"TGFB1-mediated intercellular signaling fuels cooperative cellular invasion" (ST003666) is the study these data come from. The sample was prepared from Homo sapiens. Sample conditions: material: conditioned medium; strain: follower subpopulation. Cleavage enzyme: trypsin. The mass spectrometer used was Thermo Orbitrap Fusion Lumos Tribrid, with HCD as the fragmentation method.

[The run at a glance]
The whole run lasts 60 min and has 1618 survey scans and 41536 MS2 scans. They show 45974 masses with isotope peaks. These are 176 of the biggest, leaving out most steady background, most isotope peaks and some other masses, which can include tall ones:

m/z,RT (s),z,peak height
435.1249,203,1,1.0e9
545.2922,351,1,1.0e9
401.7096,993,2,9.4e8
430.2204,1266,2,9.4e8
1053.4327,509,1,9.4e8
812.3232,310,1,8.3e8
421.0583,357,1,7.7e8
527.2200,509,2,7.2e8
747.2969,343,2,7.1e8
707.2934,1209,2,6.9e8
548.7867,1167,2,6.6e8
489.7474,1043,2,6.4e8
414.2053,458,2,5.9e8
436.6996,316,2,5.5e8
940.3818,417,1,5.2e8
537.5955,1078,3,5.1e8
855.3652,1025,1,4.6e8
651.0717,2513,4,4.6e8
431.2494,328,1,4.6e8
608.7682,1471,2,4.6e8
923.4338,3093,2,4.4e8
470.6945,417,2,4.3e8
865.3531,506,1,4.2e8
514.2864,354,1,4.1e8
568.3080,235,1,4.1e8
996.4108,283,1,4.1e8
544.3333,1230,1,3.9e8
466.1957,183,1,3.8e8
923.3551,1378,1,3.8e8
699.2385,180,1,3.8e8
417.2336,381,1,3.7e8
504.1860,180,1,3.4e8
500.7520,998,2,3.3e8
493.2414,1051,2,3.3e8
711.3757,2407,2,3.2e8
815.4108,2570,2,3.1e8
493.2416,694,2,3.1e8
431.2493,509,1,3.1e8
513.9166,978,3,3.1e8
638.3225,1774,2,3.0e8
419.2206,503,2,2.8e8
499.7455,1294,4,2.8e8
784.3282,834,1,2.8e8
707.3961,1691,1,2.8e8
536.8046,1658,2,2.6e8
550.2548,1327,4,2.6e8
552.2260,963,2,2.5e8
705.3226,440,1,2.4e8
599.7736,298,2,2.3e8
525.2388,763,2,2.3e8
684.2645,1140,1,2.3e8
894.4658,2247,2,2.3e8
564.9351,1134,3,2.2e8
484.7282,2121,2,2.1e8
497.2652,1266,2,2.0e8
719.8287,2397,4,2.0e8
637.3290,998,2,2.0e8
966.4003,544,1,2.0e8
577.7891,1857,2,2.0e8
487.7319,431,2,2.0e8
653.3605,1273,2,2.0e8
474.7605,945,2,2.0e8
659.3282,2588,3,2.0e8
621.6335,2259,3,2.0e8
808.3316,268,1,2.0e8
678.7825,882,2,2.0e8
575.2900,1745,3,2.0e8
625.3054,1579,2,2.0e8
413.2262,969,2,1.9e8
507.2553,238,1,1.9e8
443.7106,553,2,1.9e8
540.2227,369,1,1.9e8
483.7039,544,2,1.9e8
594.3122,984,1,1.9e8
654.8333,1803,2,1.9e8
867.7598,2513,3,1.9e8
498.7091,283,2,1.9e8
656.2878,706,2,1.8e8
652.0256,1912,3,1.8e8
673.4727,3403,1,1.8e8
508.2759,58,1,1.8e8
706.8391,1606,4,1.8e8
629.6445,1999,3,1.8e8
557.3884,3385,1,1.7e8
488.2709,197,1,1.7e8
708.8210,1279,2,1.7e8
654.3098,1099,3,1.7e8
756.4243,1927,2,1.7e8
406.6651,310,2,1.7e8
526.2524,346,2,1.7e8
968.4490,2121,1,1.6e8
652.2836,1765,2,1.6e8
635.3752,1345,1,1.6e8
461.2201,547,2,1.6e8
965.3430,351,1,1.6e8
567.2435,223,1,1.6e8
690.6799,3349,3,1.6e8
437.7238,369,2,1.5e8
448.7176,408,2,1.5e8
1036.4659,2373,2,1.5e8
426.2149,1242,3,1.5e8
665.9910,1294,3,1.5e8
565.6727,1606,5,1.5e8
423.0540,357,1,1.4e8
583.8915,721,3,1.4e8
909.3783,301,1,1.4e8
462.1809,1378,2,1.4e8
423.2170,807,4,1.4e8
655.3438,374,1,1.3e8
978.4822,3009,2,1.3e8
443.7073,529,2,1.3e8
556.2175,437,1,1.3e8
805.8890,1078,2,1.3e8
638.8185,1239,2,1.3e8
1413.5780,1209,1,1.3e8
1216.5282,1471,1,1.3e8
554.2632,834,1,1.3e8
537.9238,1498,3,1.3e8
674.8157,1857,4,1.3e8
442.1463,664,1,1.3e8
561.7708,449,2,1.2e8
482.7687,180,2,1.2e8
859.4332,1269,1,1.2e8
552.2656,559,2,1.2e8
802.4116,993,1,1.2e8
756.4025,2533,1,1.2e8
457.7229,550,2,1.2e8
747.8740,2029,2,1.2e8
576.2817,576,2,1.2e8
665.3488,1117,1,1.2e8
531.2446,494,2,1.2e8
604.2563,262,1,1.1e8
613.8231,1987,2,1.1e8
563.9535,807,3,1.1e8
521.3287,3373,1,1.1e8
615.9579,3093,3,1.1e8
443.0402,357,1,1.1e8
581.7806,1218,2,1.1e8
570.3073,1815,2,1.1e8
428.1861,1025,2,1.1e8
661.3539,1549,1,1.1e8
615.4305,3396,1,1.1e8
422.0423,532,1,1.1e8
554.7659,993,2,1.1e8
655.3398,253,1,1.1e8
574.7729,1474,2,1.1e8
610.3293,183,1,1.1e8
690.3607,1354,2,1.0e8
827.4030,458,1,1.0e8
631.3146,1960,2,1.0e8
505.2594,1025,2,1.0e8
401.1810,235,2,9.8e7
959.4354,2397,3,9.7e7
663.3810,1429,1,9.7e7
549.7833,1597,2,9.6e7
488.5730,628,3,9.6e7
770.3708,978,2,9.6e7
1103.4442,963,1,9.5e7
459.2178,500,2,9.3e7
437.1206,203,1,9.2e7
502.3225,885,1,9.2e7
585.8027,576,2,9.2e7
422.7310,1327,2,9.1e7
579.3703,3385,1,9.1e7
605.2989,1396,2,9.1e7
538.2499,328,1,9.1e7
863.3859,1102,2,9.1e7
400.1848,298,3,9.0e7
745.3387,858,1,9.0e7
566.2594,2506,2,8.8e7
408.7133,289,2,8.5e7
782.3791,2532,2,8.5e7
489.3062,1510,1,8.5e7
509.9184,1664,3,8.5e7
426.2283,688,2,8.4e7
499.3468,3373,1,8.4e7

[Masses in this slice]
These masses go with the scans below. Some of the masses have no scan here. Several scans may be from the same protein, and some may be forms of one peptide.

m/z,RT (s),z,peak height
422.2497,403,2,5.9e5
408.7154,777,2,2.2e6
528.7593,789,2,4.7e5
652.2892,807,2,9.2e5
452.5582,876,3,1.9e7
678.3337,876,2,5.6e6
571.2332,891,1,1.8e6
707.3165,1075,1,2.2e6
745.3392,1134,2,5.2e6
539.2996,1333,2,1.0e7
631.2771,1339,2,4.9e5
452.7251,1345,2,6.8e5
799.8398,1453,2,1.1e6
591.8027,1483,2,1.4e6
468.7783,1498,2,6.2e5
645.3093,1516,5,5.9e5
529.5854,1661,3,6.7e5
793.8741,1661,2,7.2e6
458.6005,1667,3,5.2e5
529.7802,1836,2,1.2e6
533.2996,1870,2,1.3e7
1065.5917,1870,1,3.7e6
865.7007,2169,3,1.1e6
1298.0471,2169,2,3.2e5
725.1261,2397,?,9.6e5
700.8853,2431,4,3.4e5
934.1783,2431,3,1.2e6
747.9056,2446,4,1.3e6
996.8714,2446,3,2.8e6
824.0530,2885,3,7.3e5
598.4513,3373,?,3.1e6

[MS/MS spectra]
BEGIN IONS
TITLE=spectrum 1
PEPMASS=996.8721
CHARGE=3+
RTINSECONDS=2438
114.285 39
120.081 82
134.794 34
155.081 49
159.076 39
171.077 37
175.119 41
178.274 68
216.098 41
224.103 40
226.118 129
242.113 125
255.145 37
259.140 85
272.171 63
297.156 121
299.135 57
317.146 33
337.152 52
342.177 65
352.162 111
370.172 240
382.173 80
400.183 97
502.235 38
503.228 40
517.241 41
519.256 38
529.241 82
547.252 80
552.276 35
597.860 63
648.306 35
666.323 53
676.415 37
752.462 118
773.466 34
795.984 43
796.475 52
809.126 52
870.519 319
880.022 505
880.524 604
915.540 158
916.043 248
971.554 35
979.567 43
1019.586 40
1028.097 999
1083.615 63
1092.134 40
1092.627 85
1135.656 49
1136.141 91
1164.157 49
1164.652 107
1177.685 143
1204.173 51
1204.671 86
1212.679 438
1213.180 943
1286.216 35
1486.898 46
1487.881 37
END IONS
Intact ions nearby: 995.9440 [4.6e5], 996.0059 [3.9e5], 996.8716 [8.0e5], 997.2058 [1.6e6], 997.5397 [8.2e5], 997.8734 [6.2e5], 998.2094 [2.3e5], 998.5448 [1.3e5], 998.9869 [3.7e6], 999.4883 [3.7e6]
Call: TSAGTFPGSQPQAPASPVLPARPPPPPLPR
Conf.: secure, 99%
From: Latent-transforming growth factor beta-binding protein 4 (LTBP4, Q8N2S1)
Fragment assignments: {"120.08": "imm. F", "155.08": "int(PG)", "159.08": "int(SA)", "171.08": "b(2)-H2O", "175.12": "y(1)", "216.10": "int(SQ)", "226.12": "int(QP)", "242.11": "b(3)-H2O", "255.15": "y(2)-NH3", "272.17": "y(2)", "297.16": "int(PQA)", "299.14": "b(4)-H2O", "317.15": "b(4)", "370.17": "int(PGSQ)", "400.18": "b(5)-H2O", "547.25": "b(6)-H2O", "552.28": "int(PQAPAS)", "597.86": "y(11)++", "676.42": "y(6)", "752.46": "y(14)++", "773.47": "y(7)", "795.98": "y(15)++", "870.52": "y(8)", "880.02": "y(17)++", "880.52": "y(17)++ isotope", "915.54": "y(18)++", "916.04": "y(18)++ isotope", "979.57": "y(19)++", "1019.59": "y(20)-NH3++", "1028.10": "y(20)++", "1083.62": "y(21)-NH3++", "1092.13": "y(21)++", "1092.63": "y(21)++ isotope", "1164.16": "y(23)++", "1164.65": "y(23)++ isotope", "1177.69": "y(11)-NH3", "1204.17": "y(24)-NH3++", "1204.67": "y(24)-NH3++ isotope", "1212.68": "y(24)++", "1213.18": "y(24)++ isotope", "1286.22": "y(25)++", "1486.90": "y(14)-NH3"}

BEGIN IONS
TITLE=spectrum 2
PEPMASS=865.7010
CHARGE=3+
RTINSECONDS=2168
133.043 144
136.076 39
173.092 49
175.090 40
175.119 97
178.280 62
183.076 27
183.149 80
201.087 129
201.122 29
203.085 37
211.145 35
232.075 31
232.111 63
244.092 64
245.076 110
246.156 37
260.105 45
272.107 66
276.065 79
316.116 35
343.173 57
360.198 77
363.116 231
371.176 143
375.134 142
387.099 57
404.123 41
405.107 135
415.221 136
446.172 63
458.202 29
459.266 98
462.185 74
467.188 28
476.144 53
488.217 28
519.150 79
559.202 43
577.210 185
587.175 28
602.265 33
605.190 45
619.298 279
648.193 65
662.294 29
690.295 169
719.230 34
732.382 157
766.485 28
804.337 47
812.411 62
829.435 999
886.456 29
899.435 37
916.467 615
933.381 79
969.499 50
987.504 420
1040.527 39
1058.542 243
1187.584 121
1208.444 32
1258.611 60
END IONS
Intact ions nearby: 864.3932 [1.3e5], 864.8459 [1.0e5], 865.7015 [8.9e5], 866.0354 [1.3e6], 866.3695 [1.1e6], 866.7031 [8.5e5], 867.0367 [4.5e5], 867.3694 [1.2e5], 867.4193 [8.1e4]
Call: MAC(cam)VDINEC(cam)DEAEAASPLC(cam)VNAR
Conf.: secure, 99%
From: Latent-transforming growth factor beta-binding protein 4 (LTBP4, Q8N2S1)
Fragment assignments: {"133.04": "imm. C(cam)", "173.09": "int(EA-CO)", "175.09": "a(2)", "175.12": "y(1)", "183.08": "int(EA-H2O)", "183.15": "int(PL-CO)", "201.09": "int(EA)", "203.09": "b(2)", "211.15": "int(PL)", "232.08": "int(AC(cam))", "232.11": "int(C(cam)V-CO)", "244.09": "int(NE)", "245.08": "int(DE)", "246.16": "y(2)", "260.11": "int(C(cam)V)", "276.07": "int(C(cam)D)", "316.12": "int(DEA)", "343.17": "y(3)-NH3", "360.20": "y(3)", "363.12": "b(3)", "371.18": "int(PLC(cam))", "375.13": "int(C(cam)VD)", "387.10": "int(EC(cam)D-H2O)", "404.12": "int(NEC(cam))", "405.11": "int(EC(cam)D)", "415.22": "y(7)++", "446.17": "int(AC(cam)VD)", "459.27": "y(4)", "462.19": "b(4)", "476.14": "int(C(cam)DEA)", "488.22": "int(C(cam)VDI)", "519.15": "int(NEC(cam)D)", "559.20": "b(5)-H2O", "577.21": "b(5)", "619.30": "y(5)", "690.30": "b(6)", "732.38": "y(6)", "804.34": "b(7)", "812.41": "y(7)-NH3", "829.44": "y(7)", "899.44": "y(8)-NH3", "916.47": "y(8)", "933.38": "b(8)", "969.50": "y(9)-H2O", "987.50": "y(9)", "1040.53": "y(10)-H2O", "1058.54": "y(10)", "1187.58": "y(11)", "1208.44": "b(10)", "1258.61": "y(12)"}

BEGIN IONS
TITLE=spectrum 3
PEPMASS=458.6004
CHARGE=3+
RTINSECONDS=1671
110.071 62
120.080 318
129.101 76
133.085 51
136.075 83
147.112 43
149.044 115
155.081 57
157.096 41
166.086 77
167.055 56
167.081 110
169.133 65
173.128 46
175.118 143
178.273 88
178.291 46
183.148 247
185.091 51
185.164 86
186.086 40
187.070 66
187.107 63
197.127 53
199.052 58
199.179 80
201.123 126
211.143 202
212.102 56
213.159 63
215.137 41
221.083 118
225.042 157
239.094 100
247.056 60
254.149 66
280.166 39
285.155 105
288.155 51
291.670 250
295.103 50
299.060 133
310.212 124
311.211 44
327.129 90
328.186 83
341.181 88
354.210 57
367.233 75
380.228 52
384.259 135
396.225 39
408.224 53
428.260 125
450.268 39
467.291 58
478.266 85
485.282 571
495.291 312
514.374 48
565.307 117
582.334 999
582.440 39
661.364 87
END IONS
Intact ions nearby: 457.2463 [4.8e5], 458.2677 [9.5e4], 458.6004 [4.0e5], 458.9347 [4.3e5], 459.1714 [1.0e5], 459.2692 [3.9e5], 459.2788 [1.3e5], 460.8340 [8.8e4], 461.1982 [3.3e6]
Call: PIVGQPSIPGGPVR
Conf.: secure, 99%
From: Alpha-2-HS-glycoprotein (AHSG, P12763, Bos taurus), a common contaminant
Fragment assignments: {"129.10": "int(VG-CO)", "155.08": "int(PG)", "157.10": "int(VG)", "167.08": "int(PS-H2O)", "169.13": "int(PV-CO)", "173.13": "int(SI-CO)", "175.12": "y(1)", "183.15": "a(2)", "185.09": "int(PS)", "185.16": "int(IV-CO)", "186.09": "int(GQ)", "197.13": "int(PV)", "201.12": "int(SI)", "211.14": "b(2)", "212.10": "int(PGG)", "213.16": "int(IV)", "254.15": "int(GPV)", "285.16": "int(VGQ)", "291.67": "y(6)++", "310.21": "b(3)", "354.21": "y(3)-NH3", "367.23": "b(4)", "408.22": "int(PGGPV)", "428.26": "y(4)", "478.27": "b(5)-NH3", "485.28": "y(5)", "495.29": "b(5)", "565.31": "y(6)-NH3", "582.33": "y(6)", "661.36": "b(7)-H2O"}

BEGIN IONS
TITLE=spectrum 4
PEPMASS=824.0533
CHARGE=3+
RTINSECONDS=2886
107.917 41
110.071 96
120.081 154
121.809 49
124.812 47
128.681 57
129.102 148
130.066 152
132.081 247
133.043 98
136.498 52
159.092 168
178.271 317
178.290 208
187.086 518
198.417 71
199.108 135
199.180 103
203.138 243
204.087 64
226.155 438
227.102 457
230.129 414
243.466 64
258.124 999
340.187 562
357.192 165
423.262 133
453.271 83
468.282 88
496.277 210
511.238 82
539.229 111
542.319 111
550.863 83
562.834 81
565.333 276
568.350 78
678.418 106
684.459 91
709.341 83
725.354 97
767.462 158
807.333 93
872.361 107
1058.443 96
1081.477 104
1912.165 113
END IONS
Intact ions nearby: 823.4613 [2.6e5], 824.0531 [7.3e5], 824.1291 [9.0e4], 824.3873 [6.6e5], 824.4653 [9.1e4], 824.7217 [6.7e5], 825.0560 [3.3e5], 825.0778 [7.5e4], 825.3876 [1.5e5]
Call: AWVWNTHADFADEC(cam)PKPELLA
Conf.: probable, 90%
From: Ran-specific GTPase-activating protein (RANBP1, P43487)
Fragment assignments: {"110.07": "imm. H", "120.08": "imm. F", "133.04": "imm. C(cam)", "159.09": "imm. W", "203.14": "y(2)", "230.13": "a(2)", "258.12": "b(2)", "340.19": "int(PEL)", "357.19": "b(3)", "453.27": "int(PELL)", "468.28": "int(KPEL)", "542.32": "y(5)", "565.33": "int(PKPEL)", "678.42": "int(PKPELL)", "767.46": "y(7)", "1081.48": "b(9)"}

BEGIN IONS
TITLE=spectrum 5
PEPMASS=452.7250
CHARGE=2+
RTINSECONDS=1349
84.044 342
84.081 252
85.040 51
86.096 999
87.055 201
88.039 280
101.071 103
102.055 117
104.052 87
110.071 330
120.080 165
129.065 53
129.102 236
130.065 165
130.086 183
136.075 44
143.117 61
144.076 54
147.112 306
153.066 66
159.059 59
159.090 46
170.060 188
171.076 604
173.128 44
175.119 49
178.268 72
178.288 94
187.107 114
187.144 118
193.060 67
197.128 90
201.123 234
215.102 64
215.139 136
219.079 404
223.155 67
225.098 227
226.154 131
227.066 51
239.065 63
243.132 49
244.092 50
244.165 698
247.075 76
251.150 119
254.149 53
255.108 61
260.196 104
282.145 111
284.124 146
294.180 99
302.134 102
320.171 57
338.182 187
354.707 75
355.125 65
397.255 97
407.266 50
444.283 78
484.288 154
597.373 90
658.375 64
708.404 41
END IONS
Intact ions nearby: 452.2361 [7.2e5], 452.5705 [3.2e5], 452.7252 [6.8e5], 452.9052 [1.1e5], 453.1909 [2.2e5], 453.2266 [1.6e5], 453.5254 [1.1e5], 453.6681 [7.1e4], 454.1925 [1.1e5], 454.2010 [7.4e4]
Call: DMDVSLPK
Conf.: probable, 95%
From: Neuroblast differentiation-associated protein AHNAK (AHNAK, Q09666)
Fragment assignments: {"84.08": "imm. K-NH3", "86.10": "imm. L/I", "88.04": "a(1)", "104.05": "imm. M", "129.10": "y(1)-H2O", "130.09": "y(1)-NH3", "147.11": "y(1)", "219.08": "a(2)", "226.15": "y(2)-H2O", "244.17": "y(2)", "247.08": "b(2)", "284.12": "int(DVS-H2O)", "302.13": "int(DVS)", "444.28": "y(4)", "658.38": "y(6)"}

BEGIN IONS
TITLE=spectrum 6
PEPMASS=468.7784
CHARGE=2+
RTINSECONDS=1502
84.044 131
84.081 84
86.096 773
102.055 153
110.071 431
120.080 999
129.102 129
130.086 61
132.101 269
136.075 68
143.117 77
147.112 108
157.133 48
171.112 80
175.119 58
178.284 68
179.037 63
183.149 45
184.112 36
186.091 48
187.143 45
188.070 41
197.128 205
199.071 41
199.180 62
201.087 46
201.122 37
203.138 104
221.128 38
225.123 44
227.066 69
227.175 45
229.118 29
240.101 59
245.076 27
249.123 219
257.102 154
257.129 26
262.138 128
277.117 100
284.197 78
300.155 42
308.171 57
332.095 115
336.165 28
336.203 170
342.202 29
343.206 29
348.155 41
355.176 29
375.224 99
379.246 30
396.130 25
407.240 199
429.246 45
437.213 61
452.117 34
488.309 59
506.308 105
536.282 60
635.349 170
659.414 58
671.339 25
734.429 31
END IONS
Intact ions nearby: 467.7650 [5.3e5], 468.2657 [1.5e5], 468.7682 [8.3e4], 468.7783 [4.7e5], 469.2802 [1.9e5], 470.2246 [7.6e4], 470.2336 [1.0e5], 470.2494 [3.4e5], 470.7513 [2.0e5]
Call: VVHAVEVAL
Conf.: secure, 99%
From: Alpha-2-HS-glycoprotein (AHSG, P12763, Bos taurus), a common contaminant
Fragment assignments: {"84.04": "imm. E-H2O", "86.10": "imm. L/I", "102.06": "imm. E", "110.07": "imm. H", "132.10": "y(1)", "203.14": "y(2)", "284.20": "y(3)-H2O", "300.16": "int(AVE)", "308.17": "int(VHA)", "336.20": "b(3)", "379.25": "a(4)", "407.24": "b(4)", "437.21": "int(HAVE)", "506.31": "b(5)", "635.35": "b(6)"}

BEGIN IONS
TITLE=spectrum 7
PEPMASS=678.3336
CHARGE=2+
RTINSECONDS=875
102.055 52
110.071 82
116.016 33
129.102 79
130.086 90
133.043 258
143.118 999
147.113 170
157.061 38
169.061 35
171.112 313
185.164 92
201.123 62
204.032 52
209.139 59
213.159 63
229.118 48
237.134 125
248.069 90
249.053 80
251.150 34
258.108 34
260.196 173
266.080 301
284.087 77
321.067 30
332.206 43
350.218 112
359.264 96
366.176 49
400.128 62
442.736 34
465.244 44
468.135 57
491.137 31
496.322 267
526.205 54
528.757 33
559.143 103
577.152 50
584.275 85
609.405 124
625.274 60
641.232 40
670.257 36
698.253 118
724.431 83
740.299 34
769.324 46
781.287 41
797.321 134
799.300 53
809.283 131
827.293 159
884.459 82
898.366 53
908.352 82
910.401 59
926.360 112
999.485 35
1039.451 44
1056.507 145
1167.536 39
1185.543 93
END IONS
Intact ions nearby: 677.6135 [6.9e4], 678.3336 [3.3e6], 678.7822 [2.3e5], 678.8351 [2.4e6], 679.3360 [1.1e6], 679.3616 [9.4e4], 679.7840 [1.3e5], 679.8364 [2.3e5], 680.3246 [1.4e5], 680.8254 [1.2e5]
Call: AVEGDC(cam)DIHVLK
Conf.: secure, 99%
From: Alpha-2-HS-glycoprotein (AHSG, P12763, Bos taurus), a common contaminant
Fragment assignments: {"102.06": "imm. E", "110.07": "imm. H", "129.10": "y(1)-H2O", "130.09": "y(1)-NH3", "133.04": "imm. C(cam)", "143.12": "a(2)", "147.11": "y(1)", "171.11": "b(2)", "185.16": "int(VL-CO)", "201.12": "int(VE-CO)", "209.14": "int(HV-CO)", "213.16": "int(VL)", "229.12": "int(VE)", "237.13": "int(HV)", "251.15": "int(IH)", "260.20": "y(2)", "350.22": "int(IHV)", "359.26": "y(3)", "366.18": "int(DIH)", "442.74": "y(7)++", "465.24": "int(DIHV)", "496.32": "y(4)", "526.21": "int(C(cam)DIH)", "528.76": "y(9)++", "584.28": "y(10)-H2O++", "609.41": "y(5)", "724.43": "y(6)", "884.46": "y(7)", "999.49": "y(8)", "1056.51": "y(9)", "1167.54": "y(10)-H2O", "1185.54": "y(10)"}

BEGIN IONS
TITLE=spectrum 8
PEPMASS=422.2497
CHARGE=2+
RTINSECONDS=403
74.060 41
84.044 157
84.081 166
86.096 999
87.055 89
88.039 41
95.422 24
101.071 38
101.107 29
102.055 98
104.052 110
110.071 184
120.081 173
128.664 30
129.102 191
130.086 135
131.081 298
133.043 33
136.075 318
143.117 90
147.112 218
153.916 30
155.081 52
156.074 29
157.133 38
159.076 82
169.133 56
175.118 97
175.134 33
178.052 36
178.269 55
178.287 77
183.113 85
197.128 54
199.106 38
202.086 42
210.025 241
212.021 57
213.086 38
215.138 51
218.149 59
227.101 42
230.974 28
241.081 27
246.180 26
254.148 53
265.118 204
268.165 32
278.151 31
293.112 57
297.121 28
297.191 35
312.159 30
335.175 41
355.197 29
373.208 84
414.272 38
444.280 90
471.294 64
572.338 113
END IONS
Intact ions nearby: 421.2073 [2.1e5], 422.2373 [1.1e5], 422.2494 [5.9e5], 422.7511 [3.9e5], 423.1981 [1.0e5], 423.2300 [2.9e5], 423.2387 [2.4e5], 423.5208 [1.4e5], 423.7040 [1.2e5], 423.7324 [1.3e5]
Call: SAITGPVAK
Conf.: secure, 99%
From: Large ribosomal subunit protein uL14 (RPL23, P62829)
Fragment assignments: {"74.06": "imm. T", "84.08": "imm. K-NH3", "86.10": "imm. L/I", "101.11": "imm. K", "129.10": "y(1)-H2O", "130.09": "y(1)-NH3", "131.08": "a(2)", "147.11": "y(1)", "159.08": "b(2)", "218.15": "y(2)", "254.15": "b(3)-H2O", "268.17": "int(PVA)", "355.20": "b(4)-H2O", "373.21": "b(4)", "414.27": "y(4)", "471.29": "y(5)", "572.34": "y(6)"}

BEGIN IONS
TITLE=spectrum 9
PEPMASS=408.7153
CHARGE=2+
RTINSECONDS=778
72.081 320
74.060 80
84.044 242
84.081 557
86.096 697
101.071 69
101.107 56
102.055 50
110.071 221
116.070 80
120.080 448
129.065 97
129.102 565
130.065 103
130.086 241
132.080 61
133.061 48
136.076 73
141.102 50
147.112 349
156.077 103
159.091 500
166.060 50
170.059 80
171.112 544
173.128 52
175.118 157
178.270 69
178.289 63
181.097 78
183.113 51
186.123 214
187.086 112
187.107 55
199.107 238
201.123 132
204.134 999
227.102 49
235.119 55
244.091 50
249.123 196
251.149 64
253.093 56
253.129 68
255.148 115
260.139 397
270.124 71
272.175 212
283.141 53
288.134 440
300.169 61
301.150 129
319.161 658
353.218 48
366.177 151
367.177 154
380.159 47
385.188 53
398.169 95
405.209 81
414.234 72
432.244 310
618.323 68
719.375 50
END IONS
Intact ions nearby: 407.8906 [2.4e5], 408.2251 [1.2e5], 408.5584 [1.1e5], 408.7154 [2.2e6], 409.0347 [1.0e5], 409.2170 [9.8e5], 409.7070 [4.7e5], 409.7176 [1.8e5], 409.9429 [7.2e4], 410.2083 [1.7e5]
Call: PTWLDGK
Conf.: secure, 99%
From: Peptidyl-prolyl cis-trans isomerase C (PPIC, P45877)
Fragment assignments: {"74.06": "imm. T", "84.08": "imm. K-NH3", "86.10": "imm. L/I", "101.11": "imm. K", "129.10": "y(1)-H2O", "130.09": "y(1)-NH3", "147.11": "y(1)", "159.09": "imm. W", "171.11": "a(2)", "181.10": "b(2)-H2O", "186.12": "y(2)-H2O", "187.11": "y(2)-NH3", "199.11": "b(2)", "204.13": "y(2)", "260.14": "int(TW-CO)", "270.12": "int(TW-H2O)", "272.18": "int(WL-CO)", "288.13": "int(TW)", "300.17": "int(WL)", "301.15": "y(3)-H2O", "319.16": "y(3)", "367.18": "b(3)-H2O", "385.19": "b(3)", "414.23": "y(4)-H2O", "432.24": "y(4)", "618.32": "y(5)", "719.38": "y(6)"}

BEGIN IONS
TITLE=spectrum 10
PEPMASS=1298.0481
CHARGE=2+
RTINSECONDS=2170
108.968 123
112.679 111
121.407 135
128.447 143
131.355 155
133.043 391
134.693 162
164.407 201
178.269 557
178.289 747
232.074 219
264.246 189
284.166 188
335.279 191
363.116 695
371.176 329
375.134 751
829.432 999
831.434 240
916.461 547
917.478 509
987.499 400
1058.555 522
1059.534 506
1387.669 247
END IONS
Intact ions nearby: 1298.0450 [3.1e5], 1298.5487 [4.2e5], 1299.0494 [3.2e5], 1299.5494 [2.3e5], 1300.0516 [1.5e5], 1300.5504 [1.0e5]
The same neutral mass as scan 2, at another charge and at about the same time. The peaks in common include that scan's b(3), y(7), y(8), y(9) and y(10).
Call: MAC(cam)VDINEC(cam)DEAEAASPLC(cam)VNAR
Conf.: probable, 90%
From: Latent-transforming growth factor beta-binding protein 4 (LTBP4, Q8N2S1)
Fragment assignments: {"133.04": "imm. C(cam)", "363.12": "b(3)", "371.18": "int(PLC(cam))", "375.13": "int(C(cam)VD)", "829.43": "y(7)", "916.46": "y(8)", "987.50": "y(9)", "1058.56": "y(10)", "1387.67": "y(13)"}

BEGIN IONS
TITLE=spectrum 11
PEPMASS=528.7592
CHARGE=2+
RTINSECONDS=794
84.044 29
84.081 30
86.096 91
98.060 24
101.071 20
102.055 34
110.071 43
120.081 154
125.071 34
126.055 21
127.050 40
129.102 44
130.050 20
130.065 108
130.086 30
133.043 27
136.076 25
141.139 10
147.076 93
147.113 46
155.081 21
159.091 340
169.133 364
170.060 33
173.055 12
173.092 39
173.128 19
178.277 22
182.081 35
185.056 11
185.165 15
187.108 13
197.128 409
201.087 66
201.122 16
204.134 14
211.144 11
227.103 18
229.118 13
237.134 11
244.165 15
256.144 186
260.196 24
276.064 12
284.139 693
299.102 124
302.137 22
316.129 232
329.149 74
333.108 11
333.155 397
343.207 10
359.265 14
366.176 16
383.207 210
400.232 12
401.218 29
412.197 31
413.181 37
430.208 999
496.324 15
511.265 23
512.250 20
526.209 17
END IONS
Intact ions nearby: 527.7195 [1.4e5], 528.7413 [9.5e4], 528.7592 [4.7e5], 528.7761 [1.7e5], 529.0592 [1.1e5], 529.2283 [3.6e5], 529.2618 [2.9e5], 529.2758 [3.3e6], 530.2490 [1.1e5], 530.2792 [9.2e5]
Against scan 7, the neutral mass is about 299.15 Da lighter. Shared peaks include scan 7's y(1), y(2), y(3) and y(4).
Call: GDC(cam)DIHVLK
Conf.: uncertain, 55%
From: Alpha-2-HS-glycoprotein (AHSG, P12763, Bos taurus), a common contaminant, if the peptide is right
Fragment assignments: {"84.08": "imm. K-NH3", "86.10": "imm. L/I", "110.07": "imm. H", "129.10": "y(1)-H2O", "130.09": "y(1)-NH3", "133.04": "imm. C(cam)", "147.11": "y(1)", "173.06": "b(2)", "260.20": "y(2)", "359.27": "y(3)", "496.32": "y(4)"}

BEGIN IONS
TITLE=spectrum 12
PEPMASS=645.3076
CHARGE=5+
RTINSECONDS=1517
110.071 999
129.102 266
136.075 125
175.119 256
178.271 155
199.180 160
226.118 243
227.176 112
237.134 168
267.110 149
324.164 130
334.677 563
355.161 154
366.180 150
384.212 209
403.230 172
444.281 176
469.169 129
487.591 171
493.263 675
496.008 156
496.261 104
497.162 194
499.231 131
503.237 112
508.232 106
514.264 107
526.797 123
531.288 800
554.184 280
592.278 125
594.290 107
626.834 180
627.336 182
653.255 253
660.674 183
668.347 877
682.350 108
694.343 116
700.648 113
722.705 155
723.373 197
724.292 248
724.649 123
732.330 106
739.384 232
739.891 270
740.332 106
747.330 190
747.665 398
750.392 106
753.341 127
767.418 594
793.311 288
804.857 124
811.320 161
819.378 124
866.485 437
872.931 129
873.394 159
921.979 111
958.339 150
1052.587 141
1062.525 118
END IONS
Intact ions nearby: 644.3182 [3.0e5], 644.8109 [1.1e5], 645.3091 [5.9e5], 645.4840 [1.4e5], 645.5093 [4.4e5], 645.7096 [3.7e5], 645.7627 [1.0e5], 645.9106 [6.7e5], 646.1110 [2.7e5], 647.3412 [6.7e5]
Call: DDEHGVASM(ox)VSVHVEHPQEASVVVHQVER
Conf.: secure, 99%
From: Latent-transforming growth factor beta-binding protein 4 (LTBP4, Q8N2S1)
Fragment assignments: {"110.07": "imm. H", "175.12": "y(1)", "226.12": "int(PQ)", "237.13": "int(VH)", "267.11": "int(EH)", "324.16": "int(SVH)", "334.68": "y(5)++", "355.16": "int(PQE)", "366.18": "int(HVE)", "384.21": "y(6)++", "403.23": "y(3)", "469.17": "a(4)", "493.26": "y(13)+++", "497.16": "b(4)", "503.24": "int(HVEH)", "514.26": "y(4)-NH3", "526.80": "y(9)++", "531.29": "y(4)", "554.18": "b(5)", "626.83": "y(11)++", "627.34": "y(11)++ isotope", "653.26": "b(6)", "660.67": "y(17)+++", "668.35": "y(5)", "682.35": "y(12)-NH3++", "700.65": "b(19)+++", "722.71": "y(19)+++", "724.29": "b(7)", "739.38": "y(13)++", "739.89": "y(13)++ isotope", "740.33": "b(14)++", "750.39": "y(6)-NH3", "753.34": "b(21)+++", "767.42": "y(6)", "793.31": "b(8)-H2O", "804.86": "b(15)++", "811.32": "b(8)", "819.38": "b(23)+++", "866.49": "y(7)", "873.39": "b(16)++", "921.98": "y(16)++", "1052.59": "y(9)"}

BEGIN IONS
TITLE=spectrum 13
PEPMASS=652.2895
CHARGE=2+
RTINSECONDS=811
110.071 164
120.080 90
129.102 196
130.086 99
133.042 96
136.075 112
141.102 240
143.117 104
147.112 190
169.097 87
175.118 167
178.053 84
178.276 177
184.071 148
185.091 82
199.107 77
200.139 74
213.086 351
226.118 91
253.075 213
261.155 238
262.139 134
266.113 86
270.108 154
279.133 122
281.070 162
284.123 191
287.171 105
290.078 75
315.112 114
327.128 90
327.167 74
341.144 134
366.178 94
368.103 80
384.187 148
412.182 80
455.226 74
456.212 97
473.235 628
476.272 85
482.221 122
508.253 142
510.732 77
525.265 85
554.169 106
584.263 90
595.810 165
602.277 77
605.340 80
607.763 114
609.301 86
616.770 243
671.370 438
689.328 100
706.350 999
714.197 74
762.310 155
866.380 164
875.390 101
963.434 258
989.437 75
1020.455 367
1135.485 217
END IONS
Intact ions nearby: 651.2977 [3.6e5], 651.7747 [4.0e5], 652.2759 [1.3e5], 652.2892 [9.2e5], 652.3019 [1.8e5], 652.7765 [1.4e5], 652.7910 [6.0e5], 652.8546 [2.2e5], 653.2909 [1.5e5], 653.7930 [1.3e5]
Call: APDGPC(cam)PTGFER
Conf.: secure, 99%
From: Latent-transforming growth factor beta-binding protein 4 (LTBP4, Q8N2S1)
Fragment assignments: {"120.08": "imm. F", "133.04": "imm. C(cam)", "141.10": "a(2)", "169.10": "b(2)", "175.12": "y(1)", "266.11": "b(3)-H2O", "270.11": "int(PDG)", "284.12": "b(3)", "315.11": "int(GPC(cam))", "341.14": "b(4)", "482.22": "y(8)++", "508.25": "y(4)", "510.73": "y(9)++", "607.76": "y(11)-H2O++", "609.30": "y(5)", "616.77": "y(11)++", "689.33": "y(6)-NH3", "706.35": "y(6)", "866.38": "y(7)", "963.43": "y(8)", "1020.46": "y(9)", "1135.49": "y(10)"}

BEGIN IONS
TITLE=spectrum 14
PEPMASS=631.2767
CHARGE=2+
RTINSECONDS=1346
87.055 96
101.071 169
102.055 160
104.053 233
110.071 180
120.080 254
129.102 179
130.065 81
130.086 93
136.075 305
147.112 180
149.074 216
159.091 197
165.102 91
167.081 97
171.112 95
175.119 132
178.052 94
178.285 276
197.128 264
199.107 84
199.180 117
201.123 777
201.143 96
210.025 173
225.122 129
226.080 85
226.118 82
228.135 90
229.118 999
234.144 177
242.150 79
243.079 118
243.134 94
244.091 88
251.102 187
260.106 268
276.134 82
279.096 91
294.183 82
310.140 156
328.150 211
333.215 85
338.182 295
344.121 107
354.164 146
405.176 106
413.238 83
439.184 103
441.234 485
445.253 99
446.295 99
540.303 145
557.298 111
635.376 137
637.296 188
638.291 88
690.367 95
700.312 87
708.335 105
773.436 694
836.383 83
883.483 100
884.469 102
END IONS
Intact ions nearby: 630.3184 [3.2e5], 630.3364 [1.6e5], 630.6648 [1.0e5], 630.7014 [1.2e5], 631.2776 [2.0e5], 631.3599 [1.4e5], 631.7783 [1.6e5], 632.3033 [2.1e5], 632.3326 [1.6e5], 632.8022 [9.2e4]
Call: DYFQAPSDYR
Conf.: probable, 85%
From: Galectin-3-binding protein (LGALS3BP, Q08380)
Fragment assignments: {"101.07": "imm. Q", "120.08": "imm. F", "136.08": "imm. Y", "175.12": "y(1)", "251.10": "a(2)", "279.10": "b(2)", "310.14": "y(5)-H2O++", "338.18": "y(2)", "637.30": "y(5)", "708.34": "y(6)", "836.38": "y(7)"}

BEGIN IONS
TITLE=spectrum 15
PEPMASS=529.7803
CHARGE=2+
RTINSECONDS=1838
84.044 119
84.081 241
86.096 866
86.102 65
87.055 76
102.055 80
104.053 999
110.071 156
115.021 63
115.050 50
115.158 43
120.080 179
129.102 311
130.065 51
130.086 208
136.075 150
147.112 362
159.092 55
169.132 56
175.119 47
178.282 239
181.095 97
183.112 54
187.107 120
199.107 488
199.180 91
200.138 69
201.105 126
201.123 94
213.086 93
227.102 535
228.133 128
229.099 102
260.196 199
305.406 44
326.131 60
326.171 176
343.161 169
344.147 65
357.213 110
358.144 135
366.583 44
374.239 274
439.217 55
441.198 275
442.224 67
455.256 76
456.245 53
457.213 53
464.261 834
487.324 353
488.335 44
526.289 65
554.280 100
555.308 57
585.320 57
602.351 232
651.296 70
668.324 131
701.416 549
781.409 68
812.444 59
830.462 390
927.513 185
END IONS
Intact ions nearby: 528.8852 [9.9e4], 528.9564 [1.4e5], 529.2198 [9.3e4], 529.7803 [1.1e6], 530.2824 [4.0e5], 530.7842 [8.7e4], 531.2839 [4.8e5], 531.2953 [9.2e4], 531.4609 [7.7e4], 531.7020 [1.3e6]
Call: MPEVDLNLK
Conf.: secure, 99%
From: Neuroblast differentiation-associated protein AHNAK (AHNAK, Q09666)
Fragment assignments: {"84.04": "imm. E-H2O", "84.08": "imm. K-NH3", "86.10": "imm. L/I", "87.06": "imm. N", "102.06": "imm. E", "104.05": "imm. M", "129.10": "y(1)-H2O", "130.09": "y(1)-NH3", "147.11": "y(1)", "199.11": "int(PE-CO)", "200.14": "int(LN-CO)", "201.11": "a(2)", "227.10": "int(PE)", "228.13": "int(LN)", "229.10": "b(2)", "260.20": "y(2)", "326.17": "int(PEV)", "343.16": "int(DLN)", "344.15": "int(EVD)", "357.21": "y(3)-NH3", "358.14": "b(3)", "374.24": "y(3)", "441.20": "int(PEVD)", "455.26": "y(8)-H2O++", "456.25": "int(DLNL)", "457.21": "b(4)", "464.26": "y(8)++", "487.32": "y(4)", "554.28": "int(PEVDL)", "585.32": "y(5)-NH3", "602.35": "y(5)", "668.32": "int(PEVDLN)", "701.42": "y(6)", "812.44": "y(7)-H2O", "830.46": "y(7)", "927.51": "y(8)"}

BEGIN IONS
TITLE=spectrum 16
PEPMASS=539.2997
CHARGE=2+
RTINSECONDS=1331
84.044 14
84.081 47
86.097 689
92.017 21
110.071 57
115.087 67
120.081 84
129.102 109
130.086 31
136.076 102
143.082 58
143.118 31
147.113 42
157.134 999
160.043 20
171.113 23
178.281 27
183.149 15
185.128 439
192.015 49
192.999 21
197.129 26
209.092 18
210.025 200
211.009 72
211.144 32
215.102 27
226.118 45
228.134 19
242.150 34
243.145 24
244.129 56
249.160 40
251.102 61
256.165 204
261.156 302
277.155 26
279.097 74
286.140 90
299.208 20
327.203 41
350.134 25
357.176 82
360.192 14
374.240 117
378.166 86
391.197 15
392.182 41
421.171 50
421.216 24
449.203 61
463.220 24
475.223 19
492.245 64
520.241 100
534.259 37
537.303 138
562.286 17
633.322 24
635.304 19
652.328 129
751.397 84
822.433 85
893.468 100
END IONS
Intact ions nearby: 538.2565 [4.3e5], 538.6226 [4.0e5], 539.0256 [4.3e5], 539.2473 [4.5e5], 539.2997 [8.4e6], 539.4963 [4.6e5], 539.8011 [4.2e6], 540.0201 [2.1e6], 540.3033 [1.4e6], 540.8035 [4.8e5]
Call: ALAAVDYINK
Conf.: secure, 99%
From: Alpha-2-HS-glycoprotein (AHSG, P12763, Bos taurus), a common contaminant
Fragment assignments: {"84.08": "imm. K-NH3", "86.10": "imm. L/I", "115.09": "int(AA-CO)", "129.10": "y(1)-H2O", "130.09": "y(1)-NH3", "136.08": "imm. Y", "143.08": "int(AA)", "143.12": "int(AV-CO)", "147.11": "y(1)", "157.13": "a(2)", "171.11": "int(AV)", "185.13": "b(2)", "215.10": "int(VD)", "228.13": "int(IN)", "242.15": "int(AAV)", "243.15": "y(2)-H2O", "244.13": "y(2)-NH3", "249.16": "int(YI-CO)", "251.10": "int(DY-CO)", "256.17": "b(3)", "261.16": "y(2)", "277.16": "int(YI)", "279.10": "int(DY)", "286.14": "int(AVD)", "299.21": "a(4)", "327.20": "b(4)", "357.18": "int(AAVD)", "374.24": "y(3)", "378.17": "int(VDY)", "391.20": "int(YIN)", "392.18": "int(DYI)", "449.20": "int(AVDY)", "537.30": "y(4)", "635.30": "y(5)-NH3", "652.33": "y(5)", "751.40": "y(6)", "822.43": "y(7)", "893.47": "y(8)"}

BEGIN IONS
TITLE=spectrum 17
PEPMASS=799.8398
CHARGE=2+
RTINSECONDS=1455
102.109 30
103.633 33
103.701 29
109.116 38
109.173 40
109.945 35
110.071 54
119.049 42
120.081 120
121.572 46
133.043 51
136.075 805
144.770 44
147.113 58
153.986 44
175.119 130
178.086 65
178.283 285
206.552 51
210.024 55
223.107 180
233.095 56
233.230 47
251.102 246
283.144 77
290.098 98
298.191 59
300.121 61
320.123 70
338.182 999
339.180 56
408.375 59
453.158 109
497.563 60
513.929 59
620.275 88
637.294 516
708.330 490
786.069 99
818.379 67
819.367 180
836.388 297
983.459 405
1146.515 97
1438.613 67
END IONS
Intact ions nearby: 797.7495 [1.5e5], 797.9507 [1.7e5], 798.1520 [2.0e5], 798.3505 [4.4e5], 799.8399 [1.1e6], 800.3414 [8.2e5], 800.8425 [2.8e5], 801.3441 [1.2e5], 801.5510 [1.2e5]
Compared with scan 14, this peptide measures about 337.13 Da heavier. Recurring here: scan 14's y(1), y(2), y(5), y(6) and y(7).
Call: YSSDYFQAPSDYR
Conf.: secure, 99%
From: Galectin-3-binding protein (LGALS3BP, Q08380)
Fragment assignments: {"120.08": "imm. F", "136.08": "imm. Y", "175.12": "y(1)", "223.11": "a(2)", "233.10": "b(2)-H2O", "251.10": "b(2)", "290.10": "int(SSD)", "300.12": "int(PSD)", "320.12": "b(3)-H2O", "338.18": "y(2)", "453.16": "b(4)", "637.29": "y(5)", "708.33": "y(6)", "818.38": "y(7)-H2O", "819.37": "y(7)-NH3", "836.39": "y(7)", "983.46": "y(8)", "1146.52": "y(9)"}

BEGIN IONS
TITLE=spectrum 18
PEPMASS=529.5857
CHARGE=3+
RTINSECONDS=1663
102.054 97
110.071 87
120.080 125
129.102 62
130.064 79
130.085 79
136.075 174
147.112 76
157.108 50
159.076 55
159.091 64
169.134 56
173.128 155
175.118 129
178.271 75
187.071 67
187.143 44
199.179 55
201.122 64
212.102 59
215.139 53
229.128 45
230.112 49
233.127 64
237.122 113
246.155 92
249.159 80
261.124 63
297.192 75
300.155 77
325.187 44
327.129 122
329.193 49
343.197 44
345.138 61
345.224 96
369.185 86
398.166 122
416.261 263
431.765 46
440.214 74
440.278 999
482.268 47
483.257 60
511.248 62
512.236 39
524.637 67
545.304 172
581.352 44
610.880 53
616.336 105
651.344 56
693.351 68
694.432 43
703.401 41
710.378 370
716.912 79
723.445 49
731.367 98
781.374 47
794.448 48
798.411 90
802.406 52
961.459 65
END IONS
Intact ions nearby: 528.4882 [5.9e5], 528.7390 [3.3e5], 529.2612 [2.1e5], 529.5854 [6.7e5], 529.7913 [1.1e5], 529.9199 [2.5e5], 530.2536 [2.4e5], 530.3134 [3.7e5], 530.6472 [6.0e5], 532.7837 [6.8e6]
Call: VSGPWEEADAEAVAR
Conf.: secure, 99%
From: Latent-transforming growth factor beta-binding protein 4 (LTBP4, Q8N2S1)
Fragment assignments: {"102.05": "imm. E", "157.11": "y(1)-H2O", "159.09": "imm. W", "175.12": "y(1)", "229.13": "y(2)-NH3", "246.16": "y(2)", "345.22": "y(3)", "416.26": "y(4)", "545.30": "y(5)", "616.34": "y(6)", "731.37": "y(7)", "802.41": "y(8)"}

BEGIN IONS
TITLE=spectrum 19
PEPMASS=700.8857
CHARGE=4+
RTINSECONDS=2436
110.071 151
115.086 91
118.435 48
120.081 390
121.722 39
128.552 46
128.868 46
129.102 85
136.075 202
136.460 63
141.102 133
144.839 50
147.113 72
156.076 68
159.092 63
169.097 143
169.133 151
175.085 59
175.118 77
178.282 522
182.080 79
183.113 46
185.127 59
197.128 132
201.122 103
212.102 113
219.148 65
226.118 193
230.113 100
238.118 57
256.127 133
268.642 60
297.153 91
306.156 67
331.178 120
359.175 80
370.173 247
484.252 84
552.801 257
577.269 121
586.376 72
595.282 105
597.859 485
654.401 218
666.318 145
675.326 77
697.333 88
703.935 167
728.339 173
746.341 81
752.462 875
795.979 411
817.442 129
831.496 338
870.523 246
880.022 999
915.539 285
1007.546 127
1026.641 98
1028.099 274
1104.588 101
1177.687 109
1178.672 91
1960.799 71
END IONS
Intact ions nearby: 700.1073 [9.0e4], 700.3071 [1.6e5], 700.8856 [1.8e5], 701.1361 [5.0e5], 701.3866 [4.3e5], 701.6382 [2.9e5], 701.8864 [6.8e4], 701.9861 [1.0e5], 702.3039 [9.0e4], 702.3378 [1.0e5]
Compared with scan 1, the neutral mass is about 188.08 Da lighter. The peaks in common include scan 1's y(1), y(8), y(11)++, y(14)++, y(15)++, y(17)++, y(18)++ and y(20)++.
Call: AGTFPGSQPQAPASPVLPARPPPPPLPR
Conf.: probable, 90%
From: Latent-transforming growth factor beta-binding protein 4 (LTBP4, Q8N2S1)
Fragment assignments: {"120.08": "imm. F", "141.10": "int(AP-CO)", "169.10": "int(AP)", "169.13": "int(PV-CO)", "175.12": "y(1)", "197.13": "int(PV)", "212.10": "b(3)-H2O", "226.12": "int(QP)", "230.11": "b(3)", "238.12": "int(PAS-H2O)", "256.13": "int(PAS)", "359.18": "b(4)-H2O", "370.17": "int(PGSQ)", "595.28": "int(PGSQPQ)", "597.86": "y(11)++", "654.40": "y(12)++", "703.94": "y(13)++", "728.34": "b(8)-H2O", "746.34": "b(8)", "752.46": "y(14)++", "795.98": "y(15)++", "831.50": "y(16)++", "870.52": "y(8)", "880.02": "y(17)++", "915.54": "y(18)++", "1028.10": "y(20)++", "1177.69": "y(11)-NH3"}

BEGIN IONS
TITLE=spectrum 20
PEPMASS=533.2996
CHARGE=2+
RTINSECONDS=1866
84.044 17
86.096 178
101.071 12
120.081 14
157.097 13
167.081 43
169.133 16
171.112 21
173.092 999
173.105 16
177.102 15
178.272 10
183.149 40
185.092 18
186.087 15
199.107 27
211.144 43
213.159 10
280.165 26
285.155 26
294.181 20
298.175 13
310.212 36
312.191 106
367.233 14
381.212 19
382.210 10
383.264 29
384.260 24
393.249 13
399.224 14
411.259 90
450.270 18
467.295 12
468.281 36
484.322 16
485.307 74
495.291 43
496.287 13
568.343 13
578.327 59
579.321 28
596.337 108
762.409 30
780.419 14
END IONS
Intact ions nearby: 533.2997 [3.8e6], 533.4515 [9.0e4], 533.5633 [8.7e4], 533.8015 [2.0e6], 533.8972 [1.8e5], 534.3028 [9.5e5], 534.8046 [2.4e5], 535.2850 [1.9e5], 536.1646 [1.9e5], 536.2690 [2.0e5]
Call: TPIVGQPSIPG
Conf.: secure, 99%
From: Alpha-2-HS-glycoprotein (AHSG, P12763, Bos taurus), a common contaminant
Fragment assignments: {"84.04": "imm. Q-NH3", "86.10": "imm. L/I", "101.07": "imm. Q", "157.10": "int(VG)", "167.08": "int(PS-H2O)", "171.11": "a(2)", "173.09": "y(2)", "183.15": "int(PI-CO)", "185.09": "int(PS)", "186.09": "int(GQ)", "199.11": "b(2)", "211.14": "int(PI)", "213.16": "int(IV)", "280.17": "int(PSI-H2O)", "285.16": "int(VGQ)", "294.18": "b(3)-H2O", "298.18": "int(PSI)", "310.21": "int(PIV)", "312.19": "b(3)", "367.23": "int(PIVG)", "382.21": "int(VGQP)", "383.26": "a(4)", "393.25": "b(4)-H2O", "411.26": "b(4)", "450.27": "b(5)-H2O", "468.28": "b(5)", "495.29": "int(PIVGQ)", "568.34": "a(6)", "578.33": "b(6)-H2O", "596.34": "b(6)", "762.41": "b(8)-H2O", "780.42": "b(8)"}

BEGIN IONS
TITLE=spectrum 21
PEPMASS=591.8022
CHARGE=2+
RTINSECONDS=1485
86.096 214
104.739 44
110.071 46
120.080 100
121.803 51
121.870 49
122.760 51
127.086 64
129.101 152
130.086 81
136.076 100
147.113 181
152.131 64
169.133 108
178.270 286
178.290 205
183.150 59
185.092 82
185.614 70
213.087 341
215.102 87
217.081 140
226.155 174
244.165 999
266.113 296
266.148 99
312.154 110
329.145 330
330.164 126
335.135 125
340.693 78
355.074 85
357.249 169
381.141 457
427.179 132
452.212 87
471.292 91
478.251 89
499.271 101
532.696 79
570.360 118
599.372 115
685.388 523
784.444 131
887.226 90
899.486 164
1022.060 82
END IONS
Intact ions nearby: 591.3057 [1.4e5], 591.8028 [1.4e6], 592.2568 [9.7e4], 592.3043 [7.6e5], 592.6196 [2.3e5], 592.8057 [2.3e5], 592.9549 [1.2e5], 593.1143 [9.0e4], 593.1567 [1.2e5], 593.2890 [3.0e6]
Call: EGPDVDVNLPK
Conf.: secure, 99%
From: Neuroblast differentiation-associated protein AHNAK (AHNAK, Q09666)
Fragment assignments: {"86.10": "imm. L/I", "129.10": "y(1)-H2O", "130.09": "y(1)-NH3", "147.11": "y(1)", "185.09": "int(PD-CO)", "213.09": "int(PD)", "215.10": "int(DV)", "226.16": "y(2)-H2O", "244.17": "y(2)", "266.11": "b(3)-H2O", "312.15": "int(PDV)", "329.15": "int(DVN)", "357.25": "y(3)", "381.14": "b(4)-H2O", "427.18": "int(PDVD)", "471.29": "y(4)", "570.36": "y(5)", "685.39": "y(6)", "899.49": "y(8)"}

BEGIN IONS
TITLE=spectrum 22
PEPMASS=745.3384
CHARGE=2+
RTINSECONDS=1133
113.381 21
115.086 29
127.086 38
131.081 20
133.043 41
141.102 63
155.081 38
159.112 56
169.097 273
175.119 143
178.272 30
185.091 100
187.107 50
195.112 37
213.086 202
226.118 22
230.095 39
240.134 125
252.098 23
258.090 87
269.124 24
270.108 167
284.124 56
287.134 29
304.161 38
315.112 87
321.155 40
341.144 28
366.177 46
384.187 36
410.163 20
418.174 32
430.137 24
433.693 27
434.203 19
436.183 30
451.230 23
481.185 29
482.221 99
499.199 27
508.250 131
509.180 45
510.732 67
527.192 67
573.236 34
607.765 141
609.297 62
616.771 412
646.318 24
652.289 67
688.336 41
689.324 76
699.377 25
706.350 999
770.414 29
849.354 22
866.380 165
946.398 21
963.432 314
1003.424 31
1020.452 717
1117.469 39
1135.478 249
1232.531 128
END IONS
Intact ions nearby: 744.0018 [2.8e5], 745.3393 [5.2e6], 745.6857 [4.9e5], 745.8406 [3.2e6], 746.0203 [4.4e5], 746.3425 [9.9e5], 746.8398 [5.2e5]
Against scan 13, this peptide measures about 186.10 Da heavier. Shared peaks include that scan's y(6), y(7), y(8), y(8)++, y(9), y(9)++, y(10) and y(11)++.
Call: VSAPDGPC(cam)PTGFER
Conf.: secure, 99%
From: Latent-transforming growth factor beta-binding protein 4 (LTBP4, Q8N2S1)
Fragment assignments: {"127.09": "int(GP-CO)", "133.04": "imm. C(cam)", "155.08": "int(GP)", "159.11": "a(2)", "169.10": "b(2)-H2O", "175.12": "y(1)", "185.09": "int(PD-CO)", "187.11": "b(2)", "213.09": "int(PD)", "230.10": "int(PC(cam)-CO)", "240.13": "b(3)-H2O", "258.09": "int(PC(cam))", "270.11": "int(PDG)", "284.12": "int(APD)", "287.13": "y(2)-NH3", "304.16": "y(2)", "315.11": "int(GPC(cam))", "341.14": "int(APDG)", "430.14": "int(DGPC(cam))", "433.69": "y(7)++", "434.20": "y(3)-NH3", "451.23": "y(3)", "482.22": "y(8)++", "508.25": "y(4)", "510.73": "y(9)++", "527.19": "int(PDGPC(cam))", "607.77": "y(11)-H2O++", "609.30": "y(5)", "616.77": "y(11)++", "652.29": "y(12)++", "688.34": "y(6)-H2O", "689.32": "y(6)-NH3", "706.35": "y(6)", "849.35": "y(7)-NH3", "866.38": "y(7)", "946.40": "y(8)-NH3", "963.43": "y(8)", "1003.42": "y(9)-NH3", "1020.45": "y(9)", "1117.47": "y(10)-H2O", "1135.48": "y(10)", "1232.53": "y(11)"}

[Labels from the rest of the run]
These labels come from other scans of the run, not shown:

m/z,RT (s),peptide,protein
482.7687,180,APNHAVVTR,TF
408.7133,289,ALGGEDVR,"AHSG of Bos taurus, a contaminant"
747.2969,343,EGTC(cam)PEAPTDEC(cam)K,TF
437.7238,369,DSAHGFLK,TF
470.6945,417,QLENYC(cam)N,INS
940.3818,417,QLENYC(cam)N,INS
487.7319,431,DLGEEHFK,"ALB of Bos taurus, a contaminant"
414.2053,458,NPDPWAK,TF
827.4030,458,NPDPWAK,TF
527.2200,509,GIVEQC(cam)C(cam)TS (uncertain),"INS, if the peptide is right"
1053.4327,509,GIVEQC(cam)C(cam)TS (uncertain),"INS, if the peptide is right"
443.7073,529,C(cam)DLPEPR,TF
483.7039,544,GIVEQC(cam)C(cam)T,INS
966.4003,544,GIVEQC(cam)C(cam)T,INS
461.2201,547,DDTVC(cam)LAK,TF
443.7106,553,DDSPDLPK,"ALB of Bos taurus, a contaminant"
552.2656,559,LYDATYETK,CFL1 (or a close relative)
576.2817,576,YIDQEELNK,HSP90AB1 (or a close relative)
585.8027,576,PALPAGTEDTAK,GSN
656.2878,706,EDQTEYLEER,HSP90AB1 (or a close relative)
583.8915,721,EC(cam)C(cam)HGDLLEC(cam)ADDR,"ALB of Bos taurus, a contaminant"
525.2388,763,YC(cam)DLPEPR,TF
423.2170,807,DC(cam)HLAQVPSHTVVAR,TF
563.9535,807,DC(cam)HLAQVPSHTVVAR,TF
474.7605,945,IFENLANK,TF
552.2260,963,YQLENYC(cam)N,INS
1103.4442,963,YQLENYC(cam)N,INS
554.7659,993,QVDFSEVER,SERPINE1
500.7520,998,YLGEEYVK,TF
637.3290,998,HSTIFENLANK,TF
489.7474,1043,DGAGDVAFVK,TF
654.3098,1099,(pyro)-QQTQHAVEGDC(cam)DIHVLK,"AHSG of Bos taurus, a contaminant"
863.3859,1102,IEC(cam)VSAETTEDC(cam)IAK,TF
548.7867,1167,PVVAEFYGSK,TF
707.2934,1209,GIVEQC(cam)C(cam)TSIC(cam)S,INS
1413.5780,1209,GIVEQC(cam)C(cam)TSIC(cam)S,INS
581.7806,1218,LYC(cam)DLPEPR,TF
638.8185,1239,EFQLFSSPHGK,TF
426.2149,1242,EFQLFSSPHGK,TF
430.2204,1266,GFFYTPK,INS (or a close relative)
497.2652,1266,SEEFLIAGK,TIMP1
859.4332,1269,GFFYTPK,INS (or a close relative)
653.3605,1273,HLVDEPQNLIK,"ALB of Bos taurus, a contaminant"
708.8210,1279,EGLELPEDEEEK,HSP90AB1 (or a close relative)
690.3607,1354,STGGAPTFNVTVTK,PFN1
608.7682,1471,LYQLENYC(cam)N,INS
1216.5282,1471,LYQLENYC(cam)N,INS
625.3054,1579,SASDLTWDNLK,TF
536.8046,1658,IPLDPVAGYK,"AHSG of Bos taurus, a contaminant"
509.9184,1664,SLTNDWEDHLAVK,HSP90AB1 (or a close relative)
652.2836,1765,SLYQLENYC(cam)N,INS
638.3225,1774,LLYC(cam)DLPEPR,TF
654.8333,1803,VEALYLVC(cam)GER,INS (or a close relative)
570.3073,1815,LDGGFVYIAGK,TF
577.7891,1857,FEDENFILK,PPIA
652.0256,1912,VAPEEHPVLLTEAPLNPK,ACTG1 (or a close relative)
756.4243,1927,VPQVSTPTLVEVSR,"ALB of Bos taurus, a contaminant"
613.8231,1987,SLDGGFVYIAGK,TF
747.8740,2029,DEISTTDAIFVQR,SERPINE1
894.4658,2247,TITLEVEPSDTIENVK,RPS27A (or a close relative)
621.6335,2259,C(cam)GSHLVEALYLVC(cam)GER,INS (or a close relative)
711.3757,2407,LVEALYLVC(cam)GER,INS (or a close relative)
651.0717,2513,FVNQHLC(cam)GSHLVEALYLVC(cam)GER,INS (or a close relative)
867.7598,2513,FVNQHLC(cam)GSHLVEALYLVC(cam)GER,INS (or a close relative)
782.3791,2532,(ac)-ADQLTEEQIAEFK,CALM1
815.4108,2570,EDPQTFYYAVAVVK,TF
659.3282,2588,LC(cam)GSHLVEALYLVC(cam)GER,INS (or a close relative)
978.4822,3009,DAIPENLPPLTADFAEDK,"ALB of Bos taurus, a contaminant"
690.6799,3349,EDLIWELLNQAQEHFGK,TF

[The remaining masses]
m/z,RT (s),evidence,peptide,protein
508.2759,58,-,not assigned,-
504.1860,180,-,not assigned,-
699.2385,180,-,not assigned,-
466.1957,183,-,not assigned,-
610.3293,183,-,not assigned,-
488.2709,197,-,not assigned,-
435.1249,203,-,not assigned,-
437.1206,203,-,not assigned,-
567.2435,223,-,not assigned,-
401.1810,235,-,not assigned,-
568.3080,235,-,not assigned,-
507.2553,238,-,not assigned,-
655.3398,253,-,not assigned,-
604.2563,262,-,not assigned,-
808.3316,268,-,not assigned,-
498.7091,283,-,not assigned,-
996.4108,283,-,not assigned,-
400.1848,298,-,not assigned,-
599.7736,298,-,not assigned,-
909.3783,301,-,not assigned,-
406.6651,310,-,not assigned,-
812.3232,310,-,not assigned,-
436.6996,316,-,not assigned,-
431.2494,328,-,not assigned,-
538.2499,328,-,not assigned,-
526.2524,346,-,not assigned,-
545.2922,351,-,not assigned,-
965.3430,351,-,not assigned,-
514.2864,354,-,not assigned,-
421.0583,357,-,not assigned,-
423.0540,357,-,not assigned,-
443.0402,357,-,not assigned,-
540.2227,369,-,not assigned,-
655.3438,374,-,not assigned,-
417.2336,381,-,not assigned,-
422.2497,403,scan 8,SAITGPVAK,RPL23
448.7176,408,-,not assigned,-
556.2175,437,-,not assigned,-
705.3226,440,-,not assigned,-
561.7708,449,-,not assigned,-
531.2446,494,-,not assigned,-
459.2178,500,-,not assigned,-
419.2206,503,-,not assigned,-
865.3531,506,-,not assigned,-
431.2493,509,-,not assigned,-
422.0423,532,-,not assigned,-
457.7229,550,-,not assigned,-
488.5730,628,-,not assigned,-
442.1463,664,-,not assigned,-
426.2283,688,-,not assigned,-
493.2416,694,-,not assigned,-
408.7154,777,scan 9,PTWLDGK,PPIC
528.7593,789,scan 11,GDC(cam)DIHVLK (uncertain),"AHSG of Bos taurus, a contaminant, if the peptide is right"
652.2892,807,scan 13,APDGPC(cam)PTGFER,LTBP4
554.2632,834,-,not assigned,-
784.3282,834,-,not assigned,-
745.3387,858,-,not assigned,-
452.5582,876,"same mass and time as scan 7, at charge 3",AVEGDC(cam)DIHVLK,"AHSG of Bos taurus, a contaminant"
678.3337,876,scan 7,AVEGDC(cam)DIHVLK,"AHSG of Bos taurus, a contaminant"
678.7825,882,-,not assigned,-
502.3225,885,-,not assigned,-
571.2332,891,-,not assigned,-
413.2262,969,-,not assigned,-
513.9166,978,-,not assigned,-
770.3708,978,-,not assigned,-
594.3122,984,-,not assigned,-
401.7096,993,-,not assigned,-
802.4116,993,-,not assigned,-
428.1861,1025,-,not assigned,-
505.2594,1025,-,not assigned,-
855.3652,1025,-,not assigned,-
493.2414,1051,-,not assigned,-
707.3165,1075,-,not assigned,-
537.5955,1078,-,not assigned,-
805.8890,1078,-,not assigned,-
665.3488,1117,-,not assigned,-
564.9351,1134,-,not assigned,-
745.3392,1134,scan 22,VSAPDGPC(cam)PTGFER,LTBP4
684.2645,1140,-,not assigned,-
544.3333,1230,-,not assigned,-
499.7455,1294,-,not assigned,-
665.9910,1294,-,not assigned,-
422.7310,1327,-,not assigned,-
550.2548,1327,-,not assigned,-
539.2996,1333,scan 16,ALAAVDYINK,"AHSG of Bos taurus, a contaminant"
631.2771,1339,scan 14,DYFQAPSDYR,LGALS3BP
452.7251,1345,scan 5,DMDVSLPK,AHNAK
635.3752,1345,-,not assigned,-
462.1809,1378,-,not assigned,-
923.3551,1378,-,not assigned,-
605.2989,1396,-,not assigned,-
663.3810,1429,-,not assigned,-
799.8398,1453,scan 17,YSSDYFQAPSDYR,LGALS3BP
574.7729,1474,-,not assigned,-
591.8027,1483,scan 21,EGPDVDVNLPK,AHNAK
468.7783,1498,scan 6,VVHAVEVAL,"AHSG of Bos taurus, a contaminant"
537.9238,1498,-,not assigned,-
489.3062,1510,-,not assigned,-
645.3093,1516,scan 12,DDEHGVASM(ox)VSVHVEHPQEASVVVHQVER,LTBP4
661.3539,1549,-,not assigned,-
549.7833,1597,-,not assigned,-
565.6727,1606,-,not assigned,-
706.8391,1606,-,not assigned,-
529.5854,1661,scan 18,VSGPWEEADAEAVAR,LTBP4
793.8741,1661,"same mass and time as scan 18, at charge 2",VSGPWEEADAEAVAR,LTBP4
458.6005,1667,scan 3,PIVGQPSIPGGPVR,"AHSG of Bos taurus, a contaminant"
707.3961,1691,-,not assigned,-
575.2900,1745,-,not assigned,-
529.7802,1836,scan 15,MPEVDLNLK,AHNAK
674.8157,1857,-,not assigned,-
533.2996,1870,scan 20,TPIVGQPSIPG,"AHSG of Bos taurus, a contaminant"
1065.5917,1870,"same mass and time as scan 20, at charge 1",TPIVGQPSIPG,"AHSG of Bos taurus, a contaminant"
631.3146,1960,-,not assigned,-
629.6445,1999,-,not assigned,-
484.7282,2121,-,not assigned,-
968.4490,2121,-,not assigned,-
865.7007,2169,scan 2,MAC(cam)VDINEC(cam)DEAEAASPLC(cam)VNAR,LTBP4
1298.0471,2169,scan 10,MAC(cam)VDINEC(cam)DEAEAASPLC(cam)VNAR,LTBP4
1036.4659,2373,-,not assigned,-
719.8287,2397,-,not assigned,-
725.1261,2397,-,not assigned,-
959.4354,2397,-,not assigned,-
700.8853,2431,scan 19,AGTFPGSQPQAPASPVLPARPPPPPLPR,LTBP4
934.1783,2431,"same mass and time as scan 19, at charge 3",AGTFPGSQPQAPASPVLPARPPPPPLPR,LTBP4
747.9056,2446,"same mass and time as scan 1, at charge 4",TSAGTFPGSQPQAPASPVLPARPPPPPLPR,LTBP4
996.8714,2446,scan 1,TSAGTFPGSQPQAPASPVLPARPPPPPLPR,LTBP4
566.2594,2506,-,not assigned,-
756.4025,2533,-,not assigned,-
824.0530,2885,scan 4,AWVWNTHADFADEC(cam)PKPELLA,RANBP1
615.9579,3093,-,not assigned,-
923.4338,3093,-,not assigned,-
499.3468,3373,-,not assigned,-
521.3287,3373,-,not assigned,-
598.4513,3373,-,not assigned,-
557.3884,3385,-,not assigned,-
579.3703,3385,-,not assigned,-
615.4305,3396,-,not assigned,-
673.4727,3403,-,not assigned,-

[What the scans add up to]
- Scans 1, 2, 10, 12, 13, 18, 19 and 22: 7 peptides of Latent-transforming growth factor beta-binding protein 4 (LTBP4, Q8N2S1). These scans cover residues 211-254, 337-350, 1137-1166 and 1570-1592 of its 1624 residues.
- Scans 3, 6, 7, 16 and 20: 5 peptides of Alpha-2-HS-glycoprotein (AHSG, P12763, Bos taurus), a common contaminant. These scans cover residues 41-50, 109-120, 160-168 and 334-348 of its 359 residues. Scan 11 may belong here too.
- Scans 5, 15 and 21: 3 peptides of Neuroblast differentiation-associated protein AHNAK (AHNAK, Q09666). These scans cover residues 2782-2792, 3108-3115 and 4131-4139 of its 5890 residues.
- Scans 14 and 17: 2 peptides of Galectin-3-binding protein (LGALS3BP, Q08380). These scans cover residues 442-454 of its 585 residues.